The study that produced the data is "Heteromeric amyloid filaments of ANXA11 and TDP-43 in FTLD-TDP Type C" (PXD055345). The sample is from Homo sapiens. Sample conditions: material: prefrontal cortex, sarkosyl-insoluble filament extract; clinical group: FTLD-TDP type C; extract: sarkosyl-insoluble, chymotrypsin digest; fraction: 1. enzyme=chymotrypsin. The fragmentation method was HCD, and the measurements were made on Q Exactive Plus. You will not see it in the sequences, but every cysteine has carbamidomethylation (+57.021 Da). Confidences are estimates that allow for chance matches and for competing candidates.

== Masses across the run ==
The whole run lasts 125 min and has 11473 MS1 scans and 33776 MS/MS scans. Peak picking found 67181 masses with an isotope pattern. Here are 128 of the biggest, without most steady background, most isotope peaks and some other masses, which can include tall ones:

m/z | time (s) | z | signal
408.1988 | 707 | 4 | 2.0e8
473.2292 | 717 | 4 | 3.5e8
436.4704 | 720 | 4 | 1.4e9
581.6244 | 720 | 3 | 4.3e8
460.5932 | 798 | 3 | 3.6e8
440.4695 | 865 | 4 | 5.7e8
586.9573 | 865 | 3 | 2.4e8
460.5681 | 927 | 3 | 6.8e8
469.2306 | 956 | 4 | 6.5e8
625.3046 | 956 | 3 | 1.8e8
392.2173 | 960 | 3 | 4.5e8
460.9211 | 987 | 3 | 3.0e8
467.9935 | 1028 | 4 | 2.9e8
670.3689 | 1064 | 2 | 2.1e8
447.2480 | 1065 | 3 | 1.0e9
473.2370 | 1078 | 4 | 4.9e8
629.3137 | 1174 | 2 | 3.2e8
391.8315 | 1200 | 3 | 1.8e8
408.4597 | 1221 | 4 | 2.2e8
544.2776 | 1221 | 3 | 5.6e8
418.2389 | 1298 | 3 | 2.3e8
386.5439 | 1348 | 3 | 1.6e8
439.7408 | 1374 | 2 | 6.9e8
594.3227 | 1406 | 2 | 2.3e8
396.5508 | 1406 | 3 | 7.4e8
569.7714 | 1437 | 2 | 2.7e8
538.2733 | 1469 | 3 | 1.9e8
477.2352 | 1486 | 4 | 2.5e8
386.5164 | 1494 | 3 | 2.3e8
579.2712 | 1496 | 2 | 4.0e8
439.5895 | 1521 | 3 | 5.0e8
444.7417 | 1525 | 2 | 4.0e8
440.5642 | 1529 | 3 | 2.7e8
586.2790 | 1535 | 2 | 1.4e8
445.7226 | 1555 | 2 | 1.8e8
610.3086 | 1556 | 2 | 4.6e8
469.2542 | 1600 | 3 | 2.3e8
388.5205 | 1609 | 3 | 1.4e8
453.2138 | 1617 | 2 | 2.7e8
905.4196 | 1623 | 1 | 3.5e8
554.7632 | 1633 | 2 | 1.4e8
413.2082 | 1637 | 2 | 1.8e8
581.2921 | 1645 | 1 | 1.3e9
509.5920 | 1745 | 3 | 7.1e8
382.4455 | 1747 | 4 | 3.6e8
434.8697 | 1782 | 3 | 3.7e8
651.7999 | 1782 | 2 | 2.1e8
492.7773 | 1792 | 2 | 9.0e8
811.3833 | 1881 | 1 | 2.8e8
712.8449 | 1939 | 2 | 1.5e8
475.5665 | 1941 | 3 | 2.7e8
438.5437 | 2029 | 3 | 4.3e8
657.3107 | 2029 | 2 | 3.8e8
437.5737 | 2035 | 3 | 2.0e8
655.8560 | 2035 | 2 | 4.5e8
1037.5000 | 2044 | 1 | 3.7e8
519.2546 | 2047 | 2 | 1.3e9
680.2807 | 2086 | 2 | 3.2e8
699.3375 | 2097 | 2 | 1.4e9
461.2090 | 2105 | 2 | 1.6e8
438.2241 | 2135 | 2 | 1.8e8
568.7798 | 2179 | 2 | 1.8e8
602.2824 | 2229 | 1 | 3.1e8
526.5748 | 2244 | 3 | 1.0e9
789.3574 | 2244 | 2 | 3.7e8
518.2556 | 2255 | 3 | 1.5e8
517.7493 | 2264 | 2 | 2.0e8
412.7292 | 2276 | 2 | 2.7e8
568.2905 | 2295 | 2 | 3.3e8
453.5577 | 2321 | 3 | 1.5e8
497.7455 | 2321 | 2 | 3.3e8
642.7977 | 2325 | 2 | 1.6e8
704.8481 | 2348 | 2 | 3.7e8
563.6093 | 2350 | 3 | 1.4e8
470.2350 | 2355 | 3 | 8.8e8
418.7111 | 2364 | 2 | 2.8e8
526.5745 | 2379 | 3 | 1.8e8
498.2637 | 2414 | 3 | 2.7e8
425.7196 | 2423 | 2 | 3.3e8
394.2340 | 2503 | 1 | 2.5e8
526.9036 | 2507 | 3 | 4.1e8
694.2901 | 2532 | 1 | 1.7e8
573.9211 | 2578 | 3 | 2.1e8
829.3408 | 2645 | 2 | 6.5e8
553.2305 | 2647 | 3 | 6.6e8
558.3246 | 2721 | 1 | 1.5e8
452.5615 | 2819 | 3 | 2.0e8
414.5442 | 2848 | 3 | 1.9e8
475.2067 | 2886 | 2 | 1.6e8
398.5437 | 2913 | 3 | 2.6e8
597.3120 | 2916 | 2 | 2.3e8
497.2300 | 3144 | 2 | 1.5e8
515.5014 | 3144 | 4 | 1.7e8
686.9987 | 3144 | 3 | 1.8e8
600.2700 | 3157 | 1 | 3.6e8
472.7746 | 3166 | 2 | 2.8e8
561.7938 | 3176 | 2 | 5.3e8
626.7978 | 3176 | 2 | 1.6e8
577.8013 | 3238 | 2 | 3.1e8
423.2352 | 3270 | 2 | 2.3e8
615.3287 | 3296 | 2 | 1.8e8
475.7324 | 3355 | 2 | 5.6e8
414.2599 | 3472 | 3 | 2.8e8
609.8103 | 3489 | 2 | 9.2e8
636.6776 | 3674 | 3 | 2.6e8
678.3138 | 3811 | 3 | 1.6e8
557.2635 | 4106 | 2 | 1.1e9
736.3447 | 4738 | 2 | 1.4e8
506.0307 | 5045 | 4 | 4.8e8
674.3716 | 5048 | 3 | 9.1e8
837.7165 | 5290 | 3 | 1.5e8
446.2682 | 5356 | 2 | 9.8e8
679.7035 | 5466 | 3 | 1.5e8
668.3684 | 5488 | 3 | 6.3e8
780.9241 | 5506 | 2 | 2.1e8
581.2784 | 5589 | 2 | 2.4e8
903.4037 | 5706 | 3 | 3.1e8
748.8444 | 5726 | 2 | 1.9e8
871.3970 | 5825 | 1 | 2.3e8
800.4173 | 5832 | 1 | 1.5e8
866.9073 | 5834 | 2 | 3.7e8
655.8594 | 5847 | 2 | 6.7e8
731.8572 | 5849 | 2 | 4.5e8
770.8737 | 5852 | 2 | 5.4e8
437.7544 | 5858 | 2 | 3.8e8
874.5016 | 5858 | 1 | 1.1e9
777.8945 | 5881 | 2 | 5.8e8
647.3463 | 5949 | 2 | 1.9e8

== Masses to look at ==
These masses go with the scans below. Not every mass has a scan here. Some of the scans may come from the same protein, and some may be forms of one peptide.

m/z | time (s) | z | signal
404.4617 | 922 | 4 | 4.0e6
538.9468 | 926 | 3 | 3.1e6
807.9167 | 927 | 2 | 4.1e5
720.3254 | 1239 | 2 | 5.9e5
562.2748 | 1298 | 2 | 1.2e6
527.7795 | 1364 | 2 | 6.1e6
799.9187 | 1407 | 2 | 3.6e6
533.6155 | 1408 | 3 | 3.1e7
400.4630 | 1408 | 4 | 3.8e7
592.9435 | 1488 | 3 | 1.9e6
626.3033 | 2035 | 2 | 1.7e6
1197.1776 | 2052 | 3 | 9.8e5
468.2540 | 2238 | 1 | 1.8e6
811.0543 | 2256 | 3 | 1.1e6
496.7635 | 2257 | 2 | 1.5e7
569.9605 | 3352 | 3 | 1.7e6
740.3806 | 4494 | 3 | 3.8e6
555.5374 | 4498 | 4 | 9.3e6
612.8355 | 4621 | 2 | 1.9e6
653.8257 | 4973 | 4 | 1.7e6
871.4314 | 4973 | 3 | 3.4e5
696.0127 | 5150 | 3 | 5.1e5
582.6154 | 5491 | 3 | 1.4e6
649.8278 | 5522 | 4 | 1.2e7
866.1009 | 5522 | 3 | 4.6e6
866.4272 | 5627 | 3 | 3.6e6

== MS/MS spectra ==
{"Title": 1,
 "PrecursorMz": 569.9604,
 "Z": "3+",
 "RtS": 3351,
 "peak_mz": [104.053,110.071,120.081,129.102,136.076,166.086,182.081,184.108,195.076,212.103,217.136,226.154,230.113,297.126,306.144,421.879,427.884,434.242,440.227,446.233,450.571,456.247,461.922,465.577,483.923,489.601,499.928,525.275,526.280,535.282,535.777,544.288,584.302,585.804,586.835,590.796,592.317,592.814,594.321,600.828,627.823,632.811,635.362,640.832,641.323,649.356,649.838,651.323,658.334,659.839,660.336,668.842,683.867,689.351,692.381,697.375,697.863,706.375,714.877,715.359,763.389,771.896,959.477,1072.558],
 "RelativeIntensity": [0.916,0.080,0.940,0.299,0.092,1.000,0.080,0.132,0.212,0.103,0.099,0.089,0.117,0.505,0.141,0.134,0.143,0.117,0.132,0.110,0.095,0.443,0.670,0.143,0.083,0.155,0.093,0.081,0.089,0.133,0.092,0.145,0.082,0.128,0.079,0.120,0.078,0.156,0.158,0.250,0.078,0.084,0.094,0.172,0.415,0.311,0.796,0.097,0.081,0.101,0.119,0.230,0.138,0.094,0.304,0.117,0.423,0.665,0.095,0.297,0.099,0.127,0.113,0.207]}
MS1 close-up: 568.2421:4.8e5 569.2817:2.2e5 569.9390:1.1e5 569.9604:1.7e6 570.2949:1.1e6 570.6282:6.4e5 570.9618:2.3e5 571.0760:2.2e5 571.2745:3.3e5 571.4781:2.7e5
Best candidate: NPKANREKMTQIMF
How sure: very high
Not ruled out: -
Peaks accounted for: 166.086 [y1] | 297.126 [y2] | 212.103 [b2] | 525.275 [b5] | 535.282 [b9^2] | 585.804 [b10^2] | 649.838 [b11^2] | 706.375 [b12^2] | 771.896 [b13^2] | 195.076 [b2-NH3] | 526.280 [b9-H2O^2] | 640.832 [b11-H2O^2] | 641.323 [b11-NH3^2] | 697.375 [b12-H2O^2] | 697.863 [b12-NH3^2] | 763.389 [b13-NH3^2] | 184.108 [a2] | 226.154 [PK internal] | 230.113 [TQ internal] | 104.053 [imm(M)] | 120.081 [imm(F)]

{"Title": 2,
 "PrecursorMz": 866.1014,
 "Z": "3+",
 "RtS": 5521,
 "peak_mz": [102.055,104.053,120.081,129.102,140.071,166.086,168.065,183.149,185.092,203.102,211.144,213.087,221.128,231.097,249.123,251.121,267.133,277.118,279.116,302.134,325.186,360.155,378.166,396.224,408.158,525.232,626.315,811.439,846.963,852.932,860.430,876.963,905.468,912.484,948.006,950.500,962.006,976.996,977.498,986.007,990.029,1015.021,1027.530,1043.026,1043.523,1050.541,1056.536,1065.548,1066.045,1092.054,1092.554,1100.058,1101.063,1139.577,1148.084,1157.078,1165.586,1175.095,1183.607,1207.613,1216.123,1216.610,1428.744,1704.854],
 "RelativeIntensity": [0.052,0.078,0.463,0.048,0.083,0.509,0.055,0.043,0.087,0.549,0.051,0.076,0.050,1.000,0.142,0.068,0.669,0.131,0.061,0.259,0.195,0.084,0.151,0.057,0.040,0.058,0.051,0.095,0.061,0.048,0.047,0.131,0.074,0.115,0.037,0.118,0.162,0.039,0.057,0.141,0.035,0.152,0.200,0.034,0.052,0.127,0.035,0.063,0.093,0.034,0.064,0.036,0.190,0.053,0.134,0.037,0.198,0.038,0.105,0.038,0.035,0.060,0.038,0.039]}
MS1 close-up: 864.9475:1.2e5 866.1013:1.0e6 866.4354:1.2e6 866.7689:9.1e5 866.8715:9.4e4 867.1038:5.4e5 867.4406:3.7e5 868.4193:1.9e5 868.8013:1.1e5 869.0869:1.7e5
Best candidate: TEAPLNPKANREKMTQIMFETF
How sure: high
Not ruled out: -
Peaks accounted for: 166.086 [y1] | 267.133 [y2] | 986.007 [y16^2] | 1043.026 [y17^2] | 1148.084 [y19^2] | 1183.607 [y20^2] | 231.097 [b2] | 302.134 [b3] | 626.315 [b6] | 905.468 [b16^2] | 962.006 [b17^2] | 1027.530 [b18^2] | 1101.063 [b19^2] | 1165.586 [b20^2] | 1216.123 [b21^2] | 249.123 [y2-H2O] | 378.166 [y3-H2O] | 525.232 [y4-H2O] | 976.996 [y16-H2O^2] | 1139.577 [y19-NH3^2] | 1175.095 [y20-NH3^2] | 213.087 [b2-H2O] | 1092.054 [b19-H2O^2] | 1092.554 [b19-NH3^2] | 1157.078 [b20-NH3^2] | 203.102 [a2] | 860.430 [precursor-NH3^3] | 183.149 [PL-CO internal] | 211.144 [PL internal] | 251.121 [MF-CO internal] | 277.118 [FE internal] | 279.116 [MF internal] | 325.186 [PLN internal] | 396.224 [APLN internal] | 408.158 [MFE internal] | 102.055 [imm(E)] | 104.053 [imm(M)] | 120.081 [imm(F)] | 977.498 [y16-H2O^2 iso1] | 1043.523 [y17^2 iso1]

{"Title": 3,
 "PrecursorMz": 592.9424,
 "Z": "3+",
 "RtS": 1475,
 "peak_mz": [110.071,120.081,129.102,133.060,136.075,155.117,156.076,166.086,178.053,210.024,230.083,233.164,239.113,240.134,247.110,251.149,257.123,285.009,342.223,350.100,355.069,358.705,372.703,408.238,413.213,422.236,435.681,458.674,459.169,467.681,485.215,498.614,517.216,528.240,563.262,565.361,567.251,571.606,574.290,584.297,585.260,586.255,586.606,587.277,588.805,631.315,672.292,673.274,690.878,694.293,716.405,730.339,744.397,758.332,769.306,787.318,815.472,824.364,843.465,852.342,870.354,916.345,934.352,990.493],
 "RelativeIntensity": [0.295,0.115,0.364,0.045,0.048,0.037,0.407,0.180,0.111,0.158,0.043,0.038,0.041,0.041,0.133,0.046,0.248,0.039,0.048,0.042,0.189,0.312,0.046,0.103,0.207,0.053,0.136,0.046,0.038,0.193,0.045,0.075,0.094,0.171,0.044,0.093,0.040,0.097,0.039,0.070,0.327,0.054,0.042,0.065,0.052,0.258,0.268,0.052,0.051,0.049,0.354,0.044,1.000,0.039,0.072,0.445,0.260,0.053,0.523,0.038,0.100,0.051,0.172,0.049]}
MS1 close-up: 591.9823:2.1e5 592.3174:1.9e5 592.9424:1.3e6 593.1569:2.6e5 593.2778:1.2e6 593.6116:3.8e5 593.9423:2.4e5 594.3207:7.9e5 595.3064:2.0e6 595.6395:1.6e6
Best candidate: ASGRTTGIVM[Oxidation]DSGDGVTH
How sure: very high
Not ruled out: -
Peaks accounted for: 156.076 [y1] | 257.123 [y2] | 413.213 [y4] | 528.240 [y5] | 585.260 [y6] | 672.292 [y7] | 787.318 [y8] | 934.352 [y9] | 467.681 [y9^2] | 517.216 [y10^2] | 574.290 [b6] | 631.315 [b7] | 744.397 [b8] | 372.703 [b8^2] | 843.465 [b9] | 422.236 [b9^2] | 990.493 [b10] | 239.113 [y2-H2O] | 567.251 [y6-H2O] | 769.306 [y8-H2O] | 870.354 [y9-CH4SO] | 916.345 [y9-H2O] | 435.681 [y9-CH4SO^2] | 458.674 [y9-H2O^2] | 485.215 [y10-CH4SO^2] | 716.405 [a8] | 815.472 [a9] | 571.606 [precursor-CH4SO^3] | 247.110 [VM[Oxidation] internal] | 350.100 [M[Oxidation]DS internal] | 110.071 [imm(H)]

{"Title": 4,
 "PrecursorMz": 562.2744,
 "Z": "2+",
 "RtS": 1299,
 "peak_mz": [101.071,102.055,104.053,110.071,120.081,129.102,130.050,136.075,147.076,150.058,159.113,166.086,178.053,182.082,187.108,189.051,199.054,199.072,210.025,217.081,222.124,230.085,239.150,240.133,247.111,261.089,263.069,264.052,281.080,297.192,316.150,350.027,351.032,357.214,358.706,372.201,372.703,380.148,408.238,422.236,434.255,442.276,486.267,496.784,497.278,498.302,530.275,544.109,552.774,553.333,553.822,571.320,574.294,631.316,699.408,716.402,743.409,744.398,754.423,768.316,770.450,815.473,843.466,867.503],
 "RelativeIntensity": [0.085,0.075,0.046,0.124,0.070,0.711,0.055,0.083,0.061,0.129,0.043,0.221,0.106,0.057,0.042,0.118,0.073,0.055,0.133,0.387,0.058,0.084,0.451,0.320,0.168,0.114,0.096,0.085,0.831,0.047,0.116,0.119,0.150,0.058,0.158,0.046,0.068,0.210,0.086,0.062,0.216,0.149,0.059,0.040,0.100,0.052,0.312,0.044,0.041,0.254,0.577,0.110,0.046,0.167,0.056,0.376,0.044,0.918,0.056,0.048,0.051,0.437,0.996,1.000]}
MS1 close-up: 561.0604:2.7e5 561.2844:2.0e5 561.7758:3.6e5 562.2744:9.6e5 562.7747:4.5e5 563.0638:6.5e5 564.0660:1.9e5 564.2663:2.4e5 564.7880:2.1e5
Relative to scan 3, this peptide measures about 653.27 Da lighter. Shared peaks include that scan's b6, b7, b8, b8^2, b9 and b9^2. Moved by the same mass: that scan's y9 to 281.080 (y2 here).
Best candidate: ASGRTTGIVM[Oxidation]D
How sure: very high
Not ruled out: -
Peaks accounted for: 281.080 [y2] | 380.148 [y3] | 372.201 [b4] | 574.294 [b6] | 631.316 [b7] | 744.398 [b8] | 372.703 [b8^2] | 843.466 [b9] | 422.236 [b9^2] | 217.081 [y2-CH4SO] | 263.069 [y2-H2O] | 316.150 [y3-CH4SO] | 716.402 [a8] | 815.473 [a9] | 530.275 [precursor-CH4SO^2] | 104.053 [imm(M)]

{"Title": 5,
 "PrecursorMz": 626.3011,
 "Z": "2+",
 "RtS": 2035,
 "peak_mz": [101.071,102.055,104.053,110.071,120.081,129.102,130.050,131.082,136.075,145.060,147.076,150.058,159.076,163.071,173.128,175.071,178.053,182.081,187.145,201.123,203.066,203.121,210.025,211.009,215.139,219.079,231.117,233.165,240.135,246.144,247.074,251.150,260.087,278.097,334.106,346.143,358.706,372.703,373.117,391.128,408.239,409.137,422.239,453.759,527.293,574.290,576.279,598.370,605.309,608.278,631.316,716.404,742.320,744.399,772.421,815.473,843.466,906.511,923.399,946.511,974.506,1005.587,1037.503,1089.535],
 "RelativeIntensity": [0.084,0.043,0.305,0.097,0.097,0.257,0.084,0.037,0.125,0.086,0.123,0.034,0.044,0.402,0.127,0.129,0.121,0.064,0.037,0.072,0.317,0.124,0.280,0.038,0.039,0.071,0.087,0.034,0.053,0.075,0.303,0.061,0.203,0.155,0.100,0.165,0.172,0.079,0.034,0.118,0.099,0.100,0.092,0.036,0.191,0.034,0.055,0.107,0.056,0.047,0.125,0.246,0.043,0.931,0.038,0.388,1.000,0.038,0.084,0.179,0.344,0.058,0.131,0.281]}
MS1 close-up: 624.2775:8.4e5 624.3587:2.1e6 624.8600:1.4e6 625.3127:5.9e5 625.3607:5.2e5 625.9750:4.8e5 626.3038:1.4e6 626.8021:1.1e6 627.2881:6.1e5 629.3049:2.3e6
Against scan 4, this peptide measures about 128.05 Da heavier. Shared peaks include scan 4's b6, b7, b8, b8^2, b9 and b9^2. Shifted by that mass: that scan's y2 to 409.137 (y4 here).
Best candidate: ASGRTTGIVMDSG
How sure: very high
Not ruled out: -
Peaks accounted for: 163.071 [y2] | 278.097 [y3] | 409.137 [y4] | 159.076 [b2] | 574.290 [b6] | 631.316 [b7] | 744.399 [b8] | 372.703 [b8^2] | 843.466 [b9] | 422.239 [b9^2] | 974.506 [b10] | 1089.535 [b11] | 145.060 [y2-H2O] | 260.087 [y3-H2O] | 391.128 [y4-H2O] | 131.082 [a2] | 716.404 [a8] | 815.473 [a9] | 946.511 [a10] | 175.071 [DS-CO internal] | 203.066 [DS internal] | 203.121 [VM-CO internal] | 219.079 [MD-CO internal] | 231.117 [VM internal] | 247.074 [MD internal] | 334.106 [MDS internal] | 346.143 [VMD internal] | 104.053 [imm(M)]

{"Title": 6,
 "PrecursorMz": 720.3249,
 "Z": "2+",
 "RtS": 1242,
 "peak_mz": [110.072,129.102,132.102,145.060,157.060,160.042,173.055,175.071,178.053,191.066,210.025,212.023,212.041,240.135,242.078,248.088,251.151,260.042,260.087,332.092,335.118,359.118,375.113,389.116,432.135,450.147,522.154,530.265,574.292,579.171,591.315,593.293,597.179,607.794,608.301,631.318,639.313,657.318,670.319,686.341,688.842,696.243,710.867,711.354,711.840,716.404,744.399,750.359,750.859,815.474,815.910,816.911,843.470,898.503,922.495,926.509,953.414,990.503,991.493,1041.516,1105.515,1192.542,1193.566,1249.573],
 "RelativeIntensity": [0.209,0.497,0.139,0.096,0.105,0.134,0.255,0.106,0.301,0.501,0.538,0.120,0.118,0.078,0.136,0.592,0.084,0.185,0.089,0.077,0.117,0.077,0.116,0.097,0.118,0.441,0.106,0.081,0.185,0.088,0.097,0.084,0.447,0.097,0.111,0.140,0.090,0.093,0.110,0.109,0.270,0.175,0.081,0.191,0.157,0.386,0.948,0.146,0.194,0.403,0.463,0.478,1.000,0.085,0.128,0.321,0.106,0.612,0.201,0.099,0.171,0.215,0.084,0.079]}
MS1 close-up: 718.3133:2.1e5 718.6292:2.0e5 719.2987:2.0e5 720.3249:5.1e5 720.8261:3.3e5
Against scan 4, the neutral mass is about 316.10 Da heavier. The peaks in common include scan 4's b6, b7, b8 and b9. Moved by the same mass: scan 4's y2 to 597.179 (y6 here), y3 to 696.243 (y7 here).
Best candidate: ASGRTTGIVM[Oxidation]DSGDG
How sure: very high
Not ruled out: -
Peaks accounted for: 191.066 [y2] | 248.088 [y3] | 335.118 [y4] | 450.147 [y5] | 597.179 [y6] | 696.243 [y7] | 574.292 [b6] | 631.318 [b7] | 744.399 [b8] | 843.470 [b9] | 990.503 [b10] | 1105.515 [b11] | 1192.542 [b12] | 1249.573 [b13] | 173.055 [y2-H2O] | 432.135 [y5-H2O] | 579.171 [y6-H2O] | 926.509 [b10-CH4SO] | 716.404 [a8] | 815.474 [a9] | 145.060 [SG internal] | 242.078 [DSG-H2O internal] | 260.087 [DSG internal] | 375.113 [DSGD internal]

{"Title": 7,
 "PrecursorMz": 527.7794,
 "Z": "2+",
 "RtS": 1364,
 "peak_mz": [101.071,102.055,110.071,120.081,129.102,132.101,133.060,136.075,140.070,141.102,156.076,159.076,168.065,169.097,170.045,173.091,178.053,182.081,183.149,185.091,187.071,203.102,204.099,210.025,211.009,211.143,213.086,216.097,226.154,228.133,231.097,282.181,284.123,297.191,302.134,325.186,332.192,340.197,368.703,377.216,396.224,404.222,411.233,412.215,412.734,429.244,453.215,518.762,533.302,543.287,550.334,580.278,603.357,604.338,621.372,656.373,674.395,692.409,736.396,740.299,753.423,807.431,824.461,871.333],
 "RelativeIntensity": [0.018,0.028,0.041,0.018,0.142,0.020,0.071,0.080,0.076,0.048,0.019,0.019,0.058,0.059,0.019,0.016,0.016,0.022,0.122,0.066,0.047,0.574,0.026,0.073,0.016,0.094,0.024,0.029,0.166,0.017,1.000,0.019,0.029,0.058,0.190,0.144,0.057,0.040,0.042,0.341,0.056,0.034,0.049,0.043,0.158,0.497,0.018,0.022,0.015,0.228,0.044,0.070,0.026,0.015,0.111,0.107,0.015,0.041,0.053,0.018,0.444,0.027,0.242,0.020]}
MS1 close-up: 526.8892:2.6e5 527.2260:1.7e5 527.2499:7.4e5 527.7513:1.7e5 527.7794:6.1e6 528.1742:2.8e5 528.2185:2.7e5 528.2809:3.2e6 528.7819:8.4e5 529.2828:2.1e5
Against scan 2, the neutral mass is about 1541.74 Da lighter. The peaks in common include scan 2's b2 and b3. Moved by the same mass, divided by the ion's charge: scan 2's y19^2 to 377.216 (y7^2 here), y20^2 to 412.734 (y8^2 here).
Best candidate: TEAPLNPKAN
How sure: very high
Not ruled out: -
Peaks accounted for: 133.060 [y1] | 204.099 [y2] | 332.192 [y3] | 429.244 [y4] | 543.287 [y5] | 656.373 [y6] | 753.423 [y7] | 377.216 [y7^2] | 824.461 [y8] | 412.734 [y8^2] | 231.097 [b2] | 302.134 [b3] | 187.071 [y2-NH3] | 411.233 [y4-H2O] | 412.215 [y4-NH3] | 736.396 [y7-NH3] | 368.703 [y7-NH3^2] | 807.431 [y8-NH3] | 404.222 [y8-NH3^2] | 213.086 [b2-H2O] | 284.123 [b3-H2O] | 203.102 [a2] | 141.102 [AP-CO internal] | 169.097 [AP internal] | 183.149 [PL-CO internal] | 211.143 [PL internal] | 226.154 [PK internal] | 228.133 [LN internal] | 282.181 [APL internal] | 297.191 [PKA internal] | 325.186 [PLN internal] | 340.197 [NPK internal] | 396.224 [APLN internal] | 550.334 [PLNPK internal] | 621.372 [PLNPKA internal] | 102.055 [imm(E)]

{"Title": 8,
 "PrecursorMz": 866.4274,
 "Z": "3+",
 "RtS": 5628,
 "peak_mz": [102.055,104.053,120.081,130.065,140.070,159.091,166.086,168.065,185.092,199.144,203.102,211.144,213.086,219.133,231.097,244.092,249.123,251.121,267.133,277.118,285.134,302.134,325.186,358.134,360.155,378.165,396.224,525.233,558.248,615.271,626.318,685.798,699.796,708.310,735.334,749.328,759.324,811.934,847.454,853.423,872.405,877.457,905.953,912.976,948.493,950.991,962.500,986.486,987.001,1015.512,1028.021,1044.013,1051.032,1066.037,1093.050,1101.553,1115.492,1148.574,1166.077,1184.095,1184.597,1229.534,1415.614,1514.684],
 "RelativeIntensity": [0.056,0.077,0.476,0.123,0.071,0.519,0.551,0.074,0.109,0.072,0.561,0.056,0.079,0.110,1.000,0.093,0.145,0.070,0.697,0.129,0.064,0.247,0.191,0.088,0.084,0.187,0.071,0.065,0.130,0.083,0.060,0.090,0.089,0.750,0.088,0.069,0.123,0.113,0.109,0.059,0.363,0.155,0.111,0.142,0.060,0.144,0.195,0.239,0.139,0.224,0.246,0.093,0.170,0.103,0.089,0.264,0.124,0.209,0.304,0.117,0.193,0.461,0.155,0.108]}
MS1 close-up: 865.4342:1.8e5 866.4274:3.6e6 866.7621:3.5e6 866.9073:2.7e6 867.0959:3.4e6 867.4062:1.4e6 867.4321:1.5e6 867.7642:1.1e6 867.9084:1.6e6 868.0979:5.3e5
Against scan 2, the neutral mass is about 0.98 Da heavier. Recurring here: scan 2's b2, b3, b6, y1 and y2. Moved by the same mass, divided by the ion's charge: scan 2's b16^2 to 905.953, b17^2 to 962.500, b18^2 to 1028.021, b19^2 to 1101.553, b20^2 to 1166.077.
Best candidate: TEAPLNPKAN[Deamidated]REKMTQIMFETF
How sure: low
Not ruled out: TEAPLNPKANREKMTQ[Deamidated]IMFETF - very low
Peaks accounted for (first sequence): 166.086 [y1] | 267.133 [y2] | 986.486 [y16^2] | 1148.574 [y19^2] | 1184.095 [y20^2] | 231.097 [b2] | 302.134 [b3] | 626.318 [b6] | 905.953 [b16^2] | 962.500 [b17^2] | 1028.021 [b18^2] | 1101.553 [b19^2] | 1166.077 [b20^2] | 249.123 [y2-H2O] | 378.165 [y3-H2O] | 525.233 [y4-H2O] | 213.086 [b2-H2O] | 1093.050 [b19-NH3^2] | 203.102 [a2] | 211.144 [PL internal] | 277.118 [FE internal] | 325.186 [PLN internal] | 396.224 [APLN internal] | 102.055 [imm(E)] | 104.053 [imm(M)] | 120.081 [imm(F)] | 1184.597 [y20^2 iso1]

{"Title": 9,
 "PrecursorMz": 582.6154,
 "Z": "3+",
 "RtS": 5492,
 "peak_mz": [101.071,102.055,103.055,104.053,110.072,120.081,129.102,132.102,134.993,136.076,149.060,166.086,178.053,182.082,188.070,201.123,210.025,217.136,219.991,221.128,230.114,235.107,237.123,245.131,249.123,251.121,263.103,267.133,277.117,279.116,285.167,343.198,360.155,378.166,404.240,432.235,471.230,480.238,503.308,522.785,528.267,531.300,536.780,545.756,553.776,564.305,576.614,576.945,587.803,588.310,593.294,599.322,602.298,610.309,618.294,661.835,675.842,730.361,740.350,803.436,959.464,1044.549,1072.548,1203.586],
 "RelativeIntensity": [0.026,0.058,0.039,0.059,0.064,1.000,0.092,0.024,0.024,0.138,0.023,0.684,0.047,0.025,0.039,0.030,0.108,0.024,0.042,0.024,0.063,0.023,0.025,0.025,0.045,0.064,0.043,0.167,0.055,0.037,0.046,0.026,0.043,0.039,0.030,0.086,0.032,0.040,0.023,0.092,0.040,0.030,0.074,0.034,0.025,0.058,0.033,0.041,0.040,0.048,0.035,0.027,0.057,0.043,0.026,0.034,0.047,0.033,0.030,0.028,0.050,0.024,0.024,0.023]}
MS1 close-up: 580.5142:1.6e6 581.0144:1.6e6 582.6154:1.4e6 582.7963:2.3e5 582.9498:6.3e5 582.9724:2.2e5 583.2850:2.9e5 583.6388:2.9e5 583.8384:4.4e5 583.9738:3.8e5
Relative to scan 2, this peptide measures about 850.46 Da lighter. Recurring here: scan 2's y1 and y2. Shifted by that mass, divided by the ion's charge: that scan's b16^2 to 480.238 (b8^2 here), b17^2 to 536.780 (b9^2 here), b18^2 to 602.298 (b10^2 here), b19^2 to 675.842 (b11^2 here), b20^2 to 740.350 (b12^2 here).
Best candidate: ANREKMTQIMFETF
How sure: very high
Not ruled out: -
Peaks accounted for: 166.086 [y1] | 267.133 [y2] | 471.230 [b4] | 599.322 [b5] | 730.361 [b6] | 959.464 [b8] | 480.238 [b8^2] | 1072.548 [b9] | 536.780 [b9^2] | 1203.586 [b10] | 602.298 [b10^2] | 675.842 [b11^2] | 740.350 [b12^2] | 249.123 [y2-H2O] | 378.166 [y3-H2O] | 528.267 [b9-NH3^2] | 593.294 [b10-H2O^2] | 1044.549 [a9] | 576.614 [precursor-H2O^3] | 576.945 [precursor-NH3^3] | 217.136 [IM-CO internal] | 230.114 [TQ internal] | 245.131 [IM internal] | 251.121 [MF-CO internal] | 277.117 [FE internal] | 279.116 [MF internal] | 343.198 [TQI internal] | 101.071 [imm(Q)] | 102.055 [imm(E)] | 104.053 [imm(M)] | 120.081 [imm(F)]

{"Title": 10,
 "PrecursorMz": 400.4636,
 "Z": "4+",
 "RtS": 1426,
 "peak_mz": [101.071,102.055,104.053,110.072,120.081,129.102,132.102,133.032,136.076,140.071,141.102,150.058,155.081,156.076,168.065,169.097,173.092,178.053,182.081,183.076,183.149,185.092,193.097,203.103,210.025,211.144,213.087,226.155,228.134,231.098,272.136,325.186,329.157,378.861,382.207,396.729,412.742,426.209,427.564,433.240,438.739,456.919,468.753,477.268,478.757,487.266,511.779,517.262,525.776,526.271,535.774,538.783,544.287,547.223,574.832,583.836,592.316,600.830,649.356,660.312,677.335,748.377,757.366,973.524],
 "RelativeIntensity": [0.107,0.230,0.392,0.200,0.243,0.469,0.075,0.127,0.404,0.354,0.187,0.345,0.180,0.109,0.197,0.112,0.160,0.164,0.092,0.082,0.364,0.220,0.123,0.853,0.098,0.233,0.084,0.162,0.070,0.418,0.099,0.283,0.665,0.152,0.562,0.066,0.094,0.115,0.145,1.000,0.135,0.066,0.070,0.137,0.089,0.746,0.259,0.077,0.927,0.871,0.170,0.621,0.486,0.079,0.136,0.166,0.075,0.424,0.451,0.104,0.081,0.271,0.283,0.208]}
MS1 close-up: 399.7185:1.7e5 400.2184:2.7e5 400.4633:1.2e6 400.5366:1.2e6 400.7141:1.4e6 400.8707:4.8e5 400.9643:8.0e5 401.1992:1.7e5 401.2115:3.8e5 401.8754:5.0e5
Against scan 7, this peptide measures about 544.28 Da heavier. The peaks in common include that scan's b2. Shifted by that mass, divided by the ion's charge: scan 7's y1 to 677.335 (y5 here), y2 to 748.377 (y6 here), y4 to 973.524 (y8 here), y7^2 to 649.356 (y11^2 here).
Best candidate: TEAPLNPKANREKM
How sure: very high
Not ruled out: -
Peaks accounted for: 150.058 [y1] | 677.335 [y5] | 748.377 [y6] | 438.739 [y7^2] | 973.524 [y8] | 487.266 [y8^2] | 544.287 [y9^2] | 600.830 [y10^2] | 649.356 [y11^2] | 433.240 [y11^3] | 456.919 [y12^3] | 231.098 [b2] | 660.312 [y5-NH3] | 478.757 [y8-NH3^2] | 535.774 [y9-NH3^2] | 592.316 [y10-NH3^2] | 213.087 [b2-H2O] | 203.103 [a2] | 325.186 [PLN internal] | 102.055 [imm(E)] | 104.053 [imm(M)]

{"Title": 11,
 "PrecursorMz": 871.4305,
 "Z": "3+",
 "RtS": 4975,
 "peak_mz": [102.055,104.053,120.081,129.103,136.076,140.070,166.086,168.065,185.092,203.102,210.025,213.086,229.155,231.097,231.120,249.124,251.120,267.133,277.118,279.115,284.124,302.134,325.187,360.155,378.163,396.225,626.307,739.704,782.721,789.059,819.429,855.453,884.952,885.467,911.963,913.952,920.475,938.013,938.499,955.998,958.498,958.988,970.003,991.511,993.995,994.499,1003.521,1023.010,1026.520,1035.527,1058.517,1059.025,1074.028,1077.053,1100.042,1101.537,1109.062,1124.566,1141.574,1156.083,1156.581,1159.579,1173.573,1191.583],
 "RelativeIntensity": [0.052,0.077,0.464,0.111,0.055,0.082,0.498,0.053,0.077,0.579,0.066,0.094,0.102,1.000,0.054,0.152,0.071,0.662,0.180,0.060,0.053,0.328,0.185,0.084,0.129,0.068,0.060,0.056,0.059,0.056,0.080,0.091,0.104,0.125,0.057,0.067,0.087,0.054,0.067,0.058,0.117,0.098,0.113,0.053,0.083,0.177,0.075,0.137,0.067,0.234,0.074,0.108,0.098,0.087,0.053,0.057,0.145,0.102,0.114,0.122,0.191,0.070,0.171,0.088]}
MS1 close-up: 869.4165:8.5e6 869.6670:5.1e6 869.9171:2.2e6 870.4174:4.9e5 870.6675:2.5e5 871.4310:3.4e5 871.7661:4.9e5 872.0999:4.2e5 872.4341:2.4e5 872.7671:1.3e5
Relative to scan 2, this peptide measures about 15.99 Da heavier. The peaks in common include scan 2's b2, b3, b6, y1 and y2. Shifted by that mass, divided by the ion's charge: scan 2's b17^2 to 970.003, b18^2 to 1035.527, b19^2 to 1109.062, b20^2 to 1173.573, y16^2 to 993.995.
Best candidate: TEAPLNPKANREKM[Oxidation]TQIMFETF
How sure: high
Not ruled out: TEAPLNPKANREKMTQIM[Oxidation]FETF - very low
Peaks accounted for (first sequence): 166.086 [y1] | 267.133 [y2] | 993.995 [y16^2] | 1156.083 [y19^2] | 231.097 [b2] | 302.134 [b3] | 626.307 [b6] | 970.003 [b17^2] | 1035.527 [b18^2] | 1109.062 [b19^2] | 1173.573 [b20^2] | 249.124 [y2-H2O] | 378.163 [y3-H2O] | 213.086 [b2-H2O] | 284.124 [b3-H2O] | 1026.520 [b18-H2O^2] | 203.102 [a2] | 251.120 [MF-CO internal] | 277.118 [FE internal] | 279.115 [MF internal] | 325.187 [PLN internal] | 396.225 [APLN internal] | 102.055 [imm(E)] | 104.053 [imm(M)] | 120.081 [imm(F)] | 994.499 [y16^2 iso1] | 1156.581 [y19^2 iso1]

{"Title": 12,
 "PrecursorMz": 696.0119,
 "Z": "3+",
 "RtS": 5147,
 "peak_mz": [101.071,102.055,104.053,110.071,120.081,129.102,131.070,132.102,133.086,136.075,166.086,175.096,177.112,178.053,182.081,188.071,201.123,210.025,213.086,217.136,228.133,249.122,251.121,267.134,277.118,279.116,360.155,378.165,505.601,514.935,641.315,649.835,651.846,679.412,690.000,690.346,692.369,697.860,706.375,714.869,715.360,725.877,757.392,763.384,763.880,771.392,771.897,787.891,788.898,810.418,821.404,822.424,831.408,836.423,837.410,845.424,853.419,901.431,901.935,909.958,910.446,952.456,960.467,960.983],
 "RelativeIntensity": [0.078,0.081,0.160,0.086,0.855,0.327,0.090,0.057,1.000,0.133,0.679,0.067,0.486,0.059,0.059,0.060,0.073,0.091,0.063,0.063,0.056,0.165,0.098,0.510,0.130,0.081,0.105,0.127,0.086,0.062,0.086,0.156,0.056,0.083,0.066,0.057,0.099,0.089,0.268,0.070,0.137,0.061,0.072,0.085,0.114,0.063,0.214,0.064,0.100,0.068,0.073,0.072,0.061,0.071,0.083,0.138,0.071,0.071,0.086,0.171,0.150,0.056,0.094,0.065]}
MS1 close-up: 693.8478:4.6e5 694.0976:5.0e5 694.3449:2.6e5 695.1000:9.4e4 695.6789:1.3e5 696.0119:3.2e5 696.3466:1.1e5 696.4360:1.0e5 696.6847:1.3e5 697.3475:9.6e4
Best candidate: NPKANREKMTQIMFETF at M+1
How sure: high
Not ruled out: -
Peaks accounted for: 166.086 [y1] | 267.134 [y2] | 810.418 [b7] | 649.835 [b11^2] | 706.375 [b12^2] | 771.897 [b13^2] | 845.424 [b14^2] | 909.958 [b15^2] | 960.467 [b16^2] | 249.122 [y2-H2O] | 378.165 [y3-H2O] | 641.315 [b11-NH3^2] | 697.860 [b12-NH3^2] | 763.384 [b13-NH3^2] | 836.423 [b14-H2O^2] | 901.431 [b15-NH3^2] | 690.000 [precursor-NH3^3] | 251.121 [MF-CO internal] | 277.118 [FE internal] | 279.116 [MF internal] | 101.071 [imm(Q)] | 102.055 [imm(E)] | 104.053 [imm(M)] | 120.081 [imm(F)] | 763.880 [b13-NH3^2 iso1] | 901.935 [b15-NH3^2 iso1]

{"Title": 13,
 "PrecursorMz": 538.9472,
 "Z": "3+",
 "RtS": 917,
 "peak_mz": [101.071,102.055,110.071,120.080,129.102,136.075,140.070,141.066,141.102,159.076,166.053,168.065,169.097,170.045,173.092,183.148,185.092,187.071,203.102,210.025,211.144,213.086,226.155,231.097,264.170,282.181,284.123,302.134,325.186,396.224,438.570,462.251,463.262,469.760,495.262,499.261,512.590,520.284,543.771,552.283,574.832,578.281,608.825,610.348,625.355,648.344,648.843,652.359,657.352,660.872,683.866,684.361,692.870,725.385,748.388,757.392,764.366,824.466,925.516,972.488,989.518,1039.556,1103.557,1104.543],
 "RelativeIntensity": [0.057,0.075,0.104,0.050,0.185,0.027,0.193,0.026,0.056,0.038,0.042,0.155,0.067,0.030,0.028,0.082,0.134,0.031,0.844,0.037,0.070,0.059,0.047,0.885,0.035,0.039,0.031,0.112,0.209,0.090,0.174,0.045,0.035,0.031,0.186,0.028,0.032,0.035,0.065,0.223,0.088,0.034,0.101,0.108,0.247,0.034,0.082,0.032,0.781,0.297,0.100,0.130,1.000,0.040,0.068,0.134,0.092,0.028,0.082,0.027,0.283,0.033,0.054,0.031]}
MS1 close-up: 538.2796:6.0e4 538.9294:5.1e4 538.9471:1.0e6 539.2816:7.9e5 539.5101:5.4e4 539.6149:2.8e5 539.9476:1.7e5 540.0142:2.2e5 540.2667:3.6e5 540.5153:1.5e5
Compared with scan 10, the neutral mass is about 15.99 Da heavier. The peaks in common include that scan's b2. Moved by the same mass, divided by the ion's charge: scan 10's y1 to 166.053, y6 to 764.366, y8 to 989.518, y8^2 to 495.262, y9^2 to 552.283.
Best candidate: TEAPLNPKANREKM[Oxidation]
How sure: very high
Not ruled out: -
Peaks accounted for: 166.053 [y1] | 764.366 [y6] | 989.518 [y8] | 495.262 [y8^2] | 1103.557 [y9] | 552.283 [y9^2] | 608.825 [y10^2] | 657.352 [y11^2] | 438.570 [y11^3] | 692.870 [y12^2] | 462.251 [y12^3] | 757.392 [y13^2] | 231.097 [b2] | 302.134 [b3] | 925.516 [y8-CH4SO] | 972.488 [y8-NH3] | 463.262 [y8-CH4SO^2] | 1039.556 [y9-CH4SO] | 520.284 [y9-CH4SO^2] | 543.771 [y9-NH3^2] | 625.355 [y11-CH4SO^2] | 648.344 [y11-H2O^2] | 648.843 [y11-NH3^2] | 660.872 [y12-CH4SO^2] | 683.866 [y12-H2O^2] | 684.361 [y12-NH3^2] | 748.388 [y13-H2O^2] | 213.086 [b2-H2O] | 284.123 [b3-H2O] | 203.102 [a2] | 141.102 [AP-CO internal] | 169.097 [AP internal] | 183.148 [PL-CO internal] | 211.144 [PL internal] | 226.155 [PK internal] | 282.181 [APL internal] | 325.186 [PLN internal] | 396.224 [APLN internal] | 102.055 [imm(E)]

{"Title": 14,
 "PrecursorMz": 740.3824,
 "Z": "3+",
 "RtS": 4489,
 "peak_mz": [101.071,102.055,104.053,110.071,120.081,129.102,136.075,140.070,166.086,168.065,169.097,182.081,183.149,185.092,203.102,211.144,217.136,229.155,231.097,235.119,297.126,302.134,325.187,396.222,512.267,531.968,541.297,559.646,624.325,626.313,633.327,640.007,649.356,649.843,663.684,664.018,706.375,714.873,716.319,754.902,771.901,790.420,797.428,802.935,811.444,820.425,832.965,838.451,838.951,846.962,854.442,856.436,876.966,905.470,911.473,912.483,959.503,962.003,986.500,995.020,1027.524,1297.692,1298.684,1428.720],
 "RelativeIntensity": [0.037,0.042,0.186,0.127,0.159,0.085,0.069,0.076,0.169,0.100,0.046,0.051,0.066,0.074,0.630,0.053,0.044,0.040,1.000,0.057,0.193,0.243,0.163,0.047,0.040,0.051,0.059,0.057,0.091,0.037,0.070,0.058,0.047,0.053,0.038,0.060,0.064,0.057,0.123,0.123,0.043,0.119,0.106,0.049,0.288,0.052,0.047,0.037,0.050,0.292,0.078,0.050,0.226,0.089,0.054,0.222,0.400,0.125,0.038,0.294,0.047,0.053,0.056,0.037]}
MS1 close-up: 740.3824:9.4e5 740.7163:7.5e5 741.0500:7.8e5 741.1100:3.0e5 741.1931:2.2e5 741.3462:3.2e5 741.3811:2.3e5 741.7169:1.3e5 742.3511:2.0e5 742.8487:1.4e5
Compared with scan 2, this peptide measures about 377.16 Da lighter. Shared peaks include that scan's b2, b3, b6, b16^2, b17^2, b18^2 and y1. Shifted by that mass, divided by the ion's charge: scan 2's y17^2 to 854.442 (y14^2 here), y19^2 to 959.503 (y16^2 here), y20^2 to 995.020 (y17^2 here).
Best candidate: TEAPLNPKANREKMTQIMF
How sure: high
Not ruled out: -
Peaks accounted for: 166.086 [y1] | 297.126 [y2] | 854.442 [y14^2] | 959.503 [y16^2] | 640.007 [y16^3] | 995.020 [y17^2] | 663.684 [y17^3] | 231.097 [b2] | 302.134 [b3] | 512.267 [b5] | 626.313 [b6] | 905.470 [b16^2] | 962.003 [b17^2] | 1027.524 [b18^2] | 986.500 [y17-NH3^2] | 203.102 [a2] | 169.097 [AP internal] | 183.149 [PL-CO internal] | 211.144 [PL internal] | 325.187 [PLN internal] | 396.222 [APLN internal] | 101.071 [imm(Q)] | 102.055 [imm(E)] | 104.053 [imm(M)] | 120.081 [imm(F)] | 664.018 [y17^3 iso1]

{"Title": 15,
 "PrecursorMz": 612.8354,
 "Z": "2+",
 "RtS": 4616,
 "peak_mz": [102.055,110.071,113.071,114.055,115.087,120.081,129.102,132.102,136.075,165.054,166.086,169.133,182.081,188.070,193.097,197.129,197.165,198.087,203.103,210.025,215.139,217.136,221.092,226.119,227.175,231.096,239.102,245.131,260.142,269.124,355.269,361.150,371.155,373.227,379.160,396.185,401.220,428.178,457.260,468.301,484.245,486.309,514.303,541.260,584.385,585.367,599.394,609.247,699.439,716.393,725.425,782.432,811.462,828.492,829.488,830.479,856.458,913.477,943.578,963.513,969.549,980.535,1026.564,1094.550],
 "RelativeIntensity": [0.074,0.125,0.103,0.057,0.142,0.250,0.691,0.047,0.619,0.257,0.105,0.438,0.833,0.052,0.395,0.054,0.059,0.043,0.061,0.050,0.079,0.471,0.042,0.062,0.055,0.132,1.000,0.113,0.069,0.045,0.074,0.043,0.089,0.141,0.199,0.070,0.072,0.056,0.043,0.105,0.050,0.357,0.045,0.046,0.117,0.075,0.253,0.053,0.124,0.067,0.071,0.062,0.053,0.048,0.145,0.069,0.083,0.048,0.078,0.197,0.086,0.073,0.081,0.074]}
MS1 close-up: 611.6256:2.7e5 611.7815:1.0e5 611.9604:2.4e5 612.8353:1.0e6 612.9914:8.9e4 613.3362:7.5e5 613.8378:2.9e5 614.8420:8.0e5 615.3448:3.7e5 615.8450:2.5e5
Best candidate: LMKILTER[Deamidated]GY
How sure: high
Not ruled out: -
Peaks accounted for: 182.081 [y1] | 239.102 [y2] | 396.185 [y3] | 980.535 [y8] | 245.131 [b2] | 373.227 [b3] | 486.309 [b4] | 599.394 [b5] | 829.488 [b7] | 221.092 [y2-H2O] | 379.160 [y3-NH3] | 609.247 [y5-NH3] | 963.513 [y8-NH3] | 1094.550 [y9-NH3] | 468.301 [b4-H2O] | 969.549 [b8-NH3] | 1026.564 [b9-NH3] | 217.136 [a2] | 197.129 [LT-H2O internal] | 203.103 [TE-CO internal] | 215.139 [LT internal] | 227.175 [IL internal] | 231.096 [TE internal] | 260.142 [MK internal] | 355.269 [KIL internal] | 102.055 [imm(E)] | 136.075 [imm(Y)]

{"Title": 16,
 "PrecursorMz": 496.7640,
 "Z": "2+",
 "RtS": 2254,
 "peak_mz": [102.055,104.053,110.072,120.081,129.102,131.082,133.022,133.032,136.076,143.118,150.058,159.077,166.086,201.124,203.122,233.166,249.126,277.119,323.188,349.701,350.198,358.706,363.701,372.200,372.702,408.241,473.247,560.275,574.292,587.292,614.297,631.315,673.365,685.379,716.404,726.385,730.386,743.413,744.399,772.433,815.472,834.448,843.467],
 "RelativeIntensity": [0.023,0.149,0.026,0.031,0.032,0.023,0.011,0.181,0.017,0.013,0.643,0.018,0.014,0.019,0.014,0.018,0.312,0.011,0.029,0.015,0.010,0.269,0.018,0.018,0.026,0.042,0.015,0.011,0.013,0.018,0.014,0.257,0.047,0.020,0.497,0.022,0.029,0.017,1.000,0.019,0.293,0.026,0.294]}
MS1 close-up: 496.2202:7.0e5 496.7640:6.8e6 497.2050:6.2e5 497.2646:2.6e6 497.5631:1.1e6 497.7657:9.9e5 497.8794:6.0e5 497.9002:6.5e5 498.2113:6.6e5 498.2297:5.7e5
Relative to scan 5, this peptide measures about 259.07 Da lighter. Recurring here: that scan's b2, b6, b7, b8, b8^2 and b9. Shifted by that mass: that scan's y4 to 150.058 (y1 here).
Best candidate: ASGRTTGIVM
How sure: very high
Not ruled out: -
Peaks accounted for: 150.058 [y1] | 249.126 [y2] | 834.448 [y8] | 159.077 [b2] | 372.200 [b4] | 473.247 [b5] | 574.292 [b6] | 631.315 [b7] | 744.399 [b8] | 372.702 [b8^2] | 843.467 [b9] | 726.385 [b8-H2O] | 363.701 [b8-H2O^2] | 131.082 [a2] | 716.404 [a8] | 815.472 [a9] | 104.053 [imm(M)]

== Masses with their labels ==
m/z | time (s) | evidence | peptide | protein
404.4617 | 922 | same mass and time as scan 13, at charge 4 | TEAPLNPKANREKM[Oxidation] | ACTB (or a close relative)
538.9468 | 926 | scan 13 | TEAPLNPKANREKM[Oxidation] | ACTB (or a close relative)
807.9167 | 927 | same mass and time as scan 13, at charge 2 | TEAPLNPKANREKM[Oxidation] | ACTB (or a close relative)
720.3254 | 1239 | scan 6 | ASGRTTGIVM[Oxidation]DSGDG | ACTB (or a close relative)
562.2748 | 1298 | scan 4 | ASGRTTGIVM[Oxidation]D | ACTB (or a close relative)
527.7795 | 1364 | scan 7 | TEAPLNPKAN | ACTB (or a close relative)
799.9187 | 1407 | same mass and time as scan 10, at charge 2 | TEAPLNPKANREKM | ACTB (or a close relative)
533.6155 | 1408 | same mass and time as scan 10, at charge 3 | TEAPLNPKANREKM | ACTB (or a close relative)
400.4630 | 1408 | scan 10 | TEAPLNPKANREKM | ACTB (or a close relative)
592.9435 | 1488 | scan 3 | ASGRTTGIVM[Oxidation]DSGDGVTH | ACTB (or a close relative)
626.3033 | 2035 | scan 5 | ASGRTTGIVMDSG | ACTB (or a close relative)
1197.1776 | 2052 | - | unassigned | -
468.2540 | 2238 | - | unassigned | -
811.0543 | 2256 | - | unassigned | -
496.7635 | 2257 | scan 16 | ASGRTTGIVM | ACTB (or a close relative)
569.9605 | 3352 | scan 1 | NPKANREKMTQIMF | ACTB (or a close relative)
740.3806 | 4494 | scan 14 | TEAPLNPKANREKMTQIMF | ACTB (or a close relative)
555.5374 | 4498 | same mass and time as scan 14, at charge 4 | TEAPLNPKANREKMTQIMF | ACTB (or a close relative)
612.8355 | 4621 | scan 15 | LMKILTER[Deamidated]GY | ACTB (or a close relative)
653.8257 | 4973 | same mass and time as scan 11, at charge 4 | TEAPLNPKANREKM[Oxidation]TQIMFETF (site uncertain) | ACTB (or a close relative)
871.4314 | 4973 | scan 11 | TEAPLNPKANREKM[Oxidation]TQIMFETF (site uncertain) | ACTB (or a close relative)
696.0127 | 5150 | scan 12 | NPKANREKMTQIMFETF at M+1 | ACTB (or a close relative)
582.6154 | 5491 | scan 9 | ANREKMTQIMFETF | ACTB (or a close relative)
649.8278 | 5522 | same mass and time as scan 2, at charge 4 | TEAPLNPKANREKMTQIMFETF | ACTB (or a close relative)
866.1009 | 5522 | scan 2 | TEAPLNPKANREKMTQIMFETF | ACTB (or a close relative)
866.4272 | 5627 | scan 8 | TEAPLNPKAN[Deamidated]REKMTQIMFETF (uncertain) | ACTB (or a close relative), if the peptide is right

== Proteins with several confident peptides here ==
- Scans 1, 2, 3, 4, 5, 6, 7, 9, 10, 11, 12, 13, 14, 15 and 16: 13 peptides of Actin, cytoplasmic 1 (ACTB, P60709). These scans cover residues 106-127, 144-161 and 189-198 of its 375 residues. Each could also come from a close relative. Scan 8 may belong here too.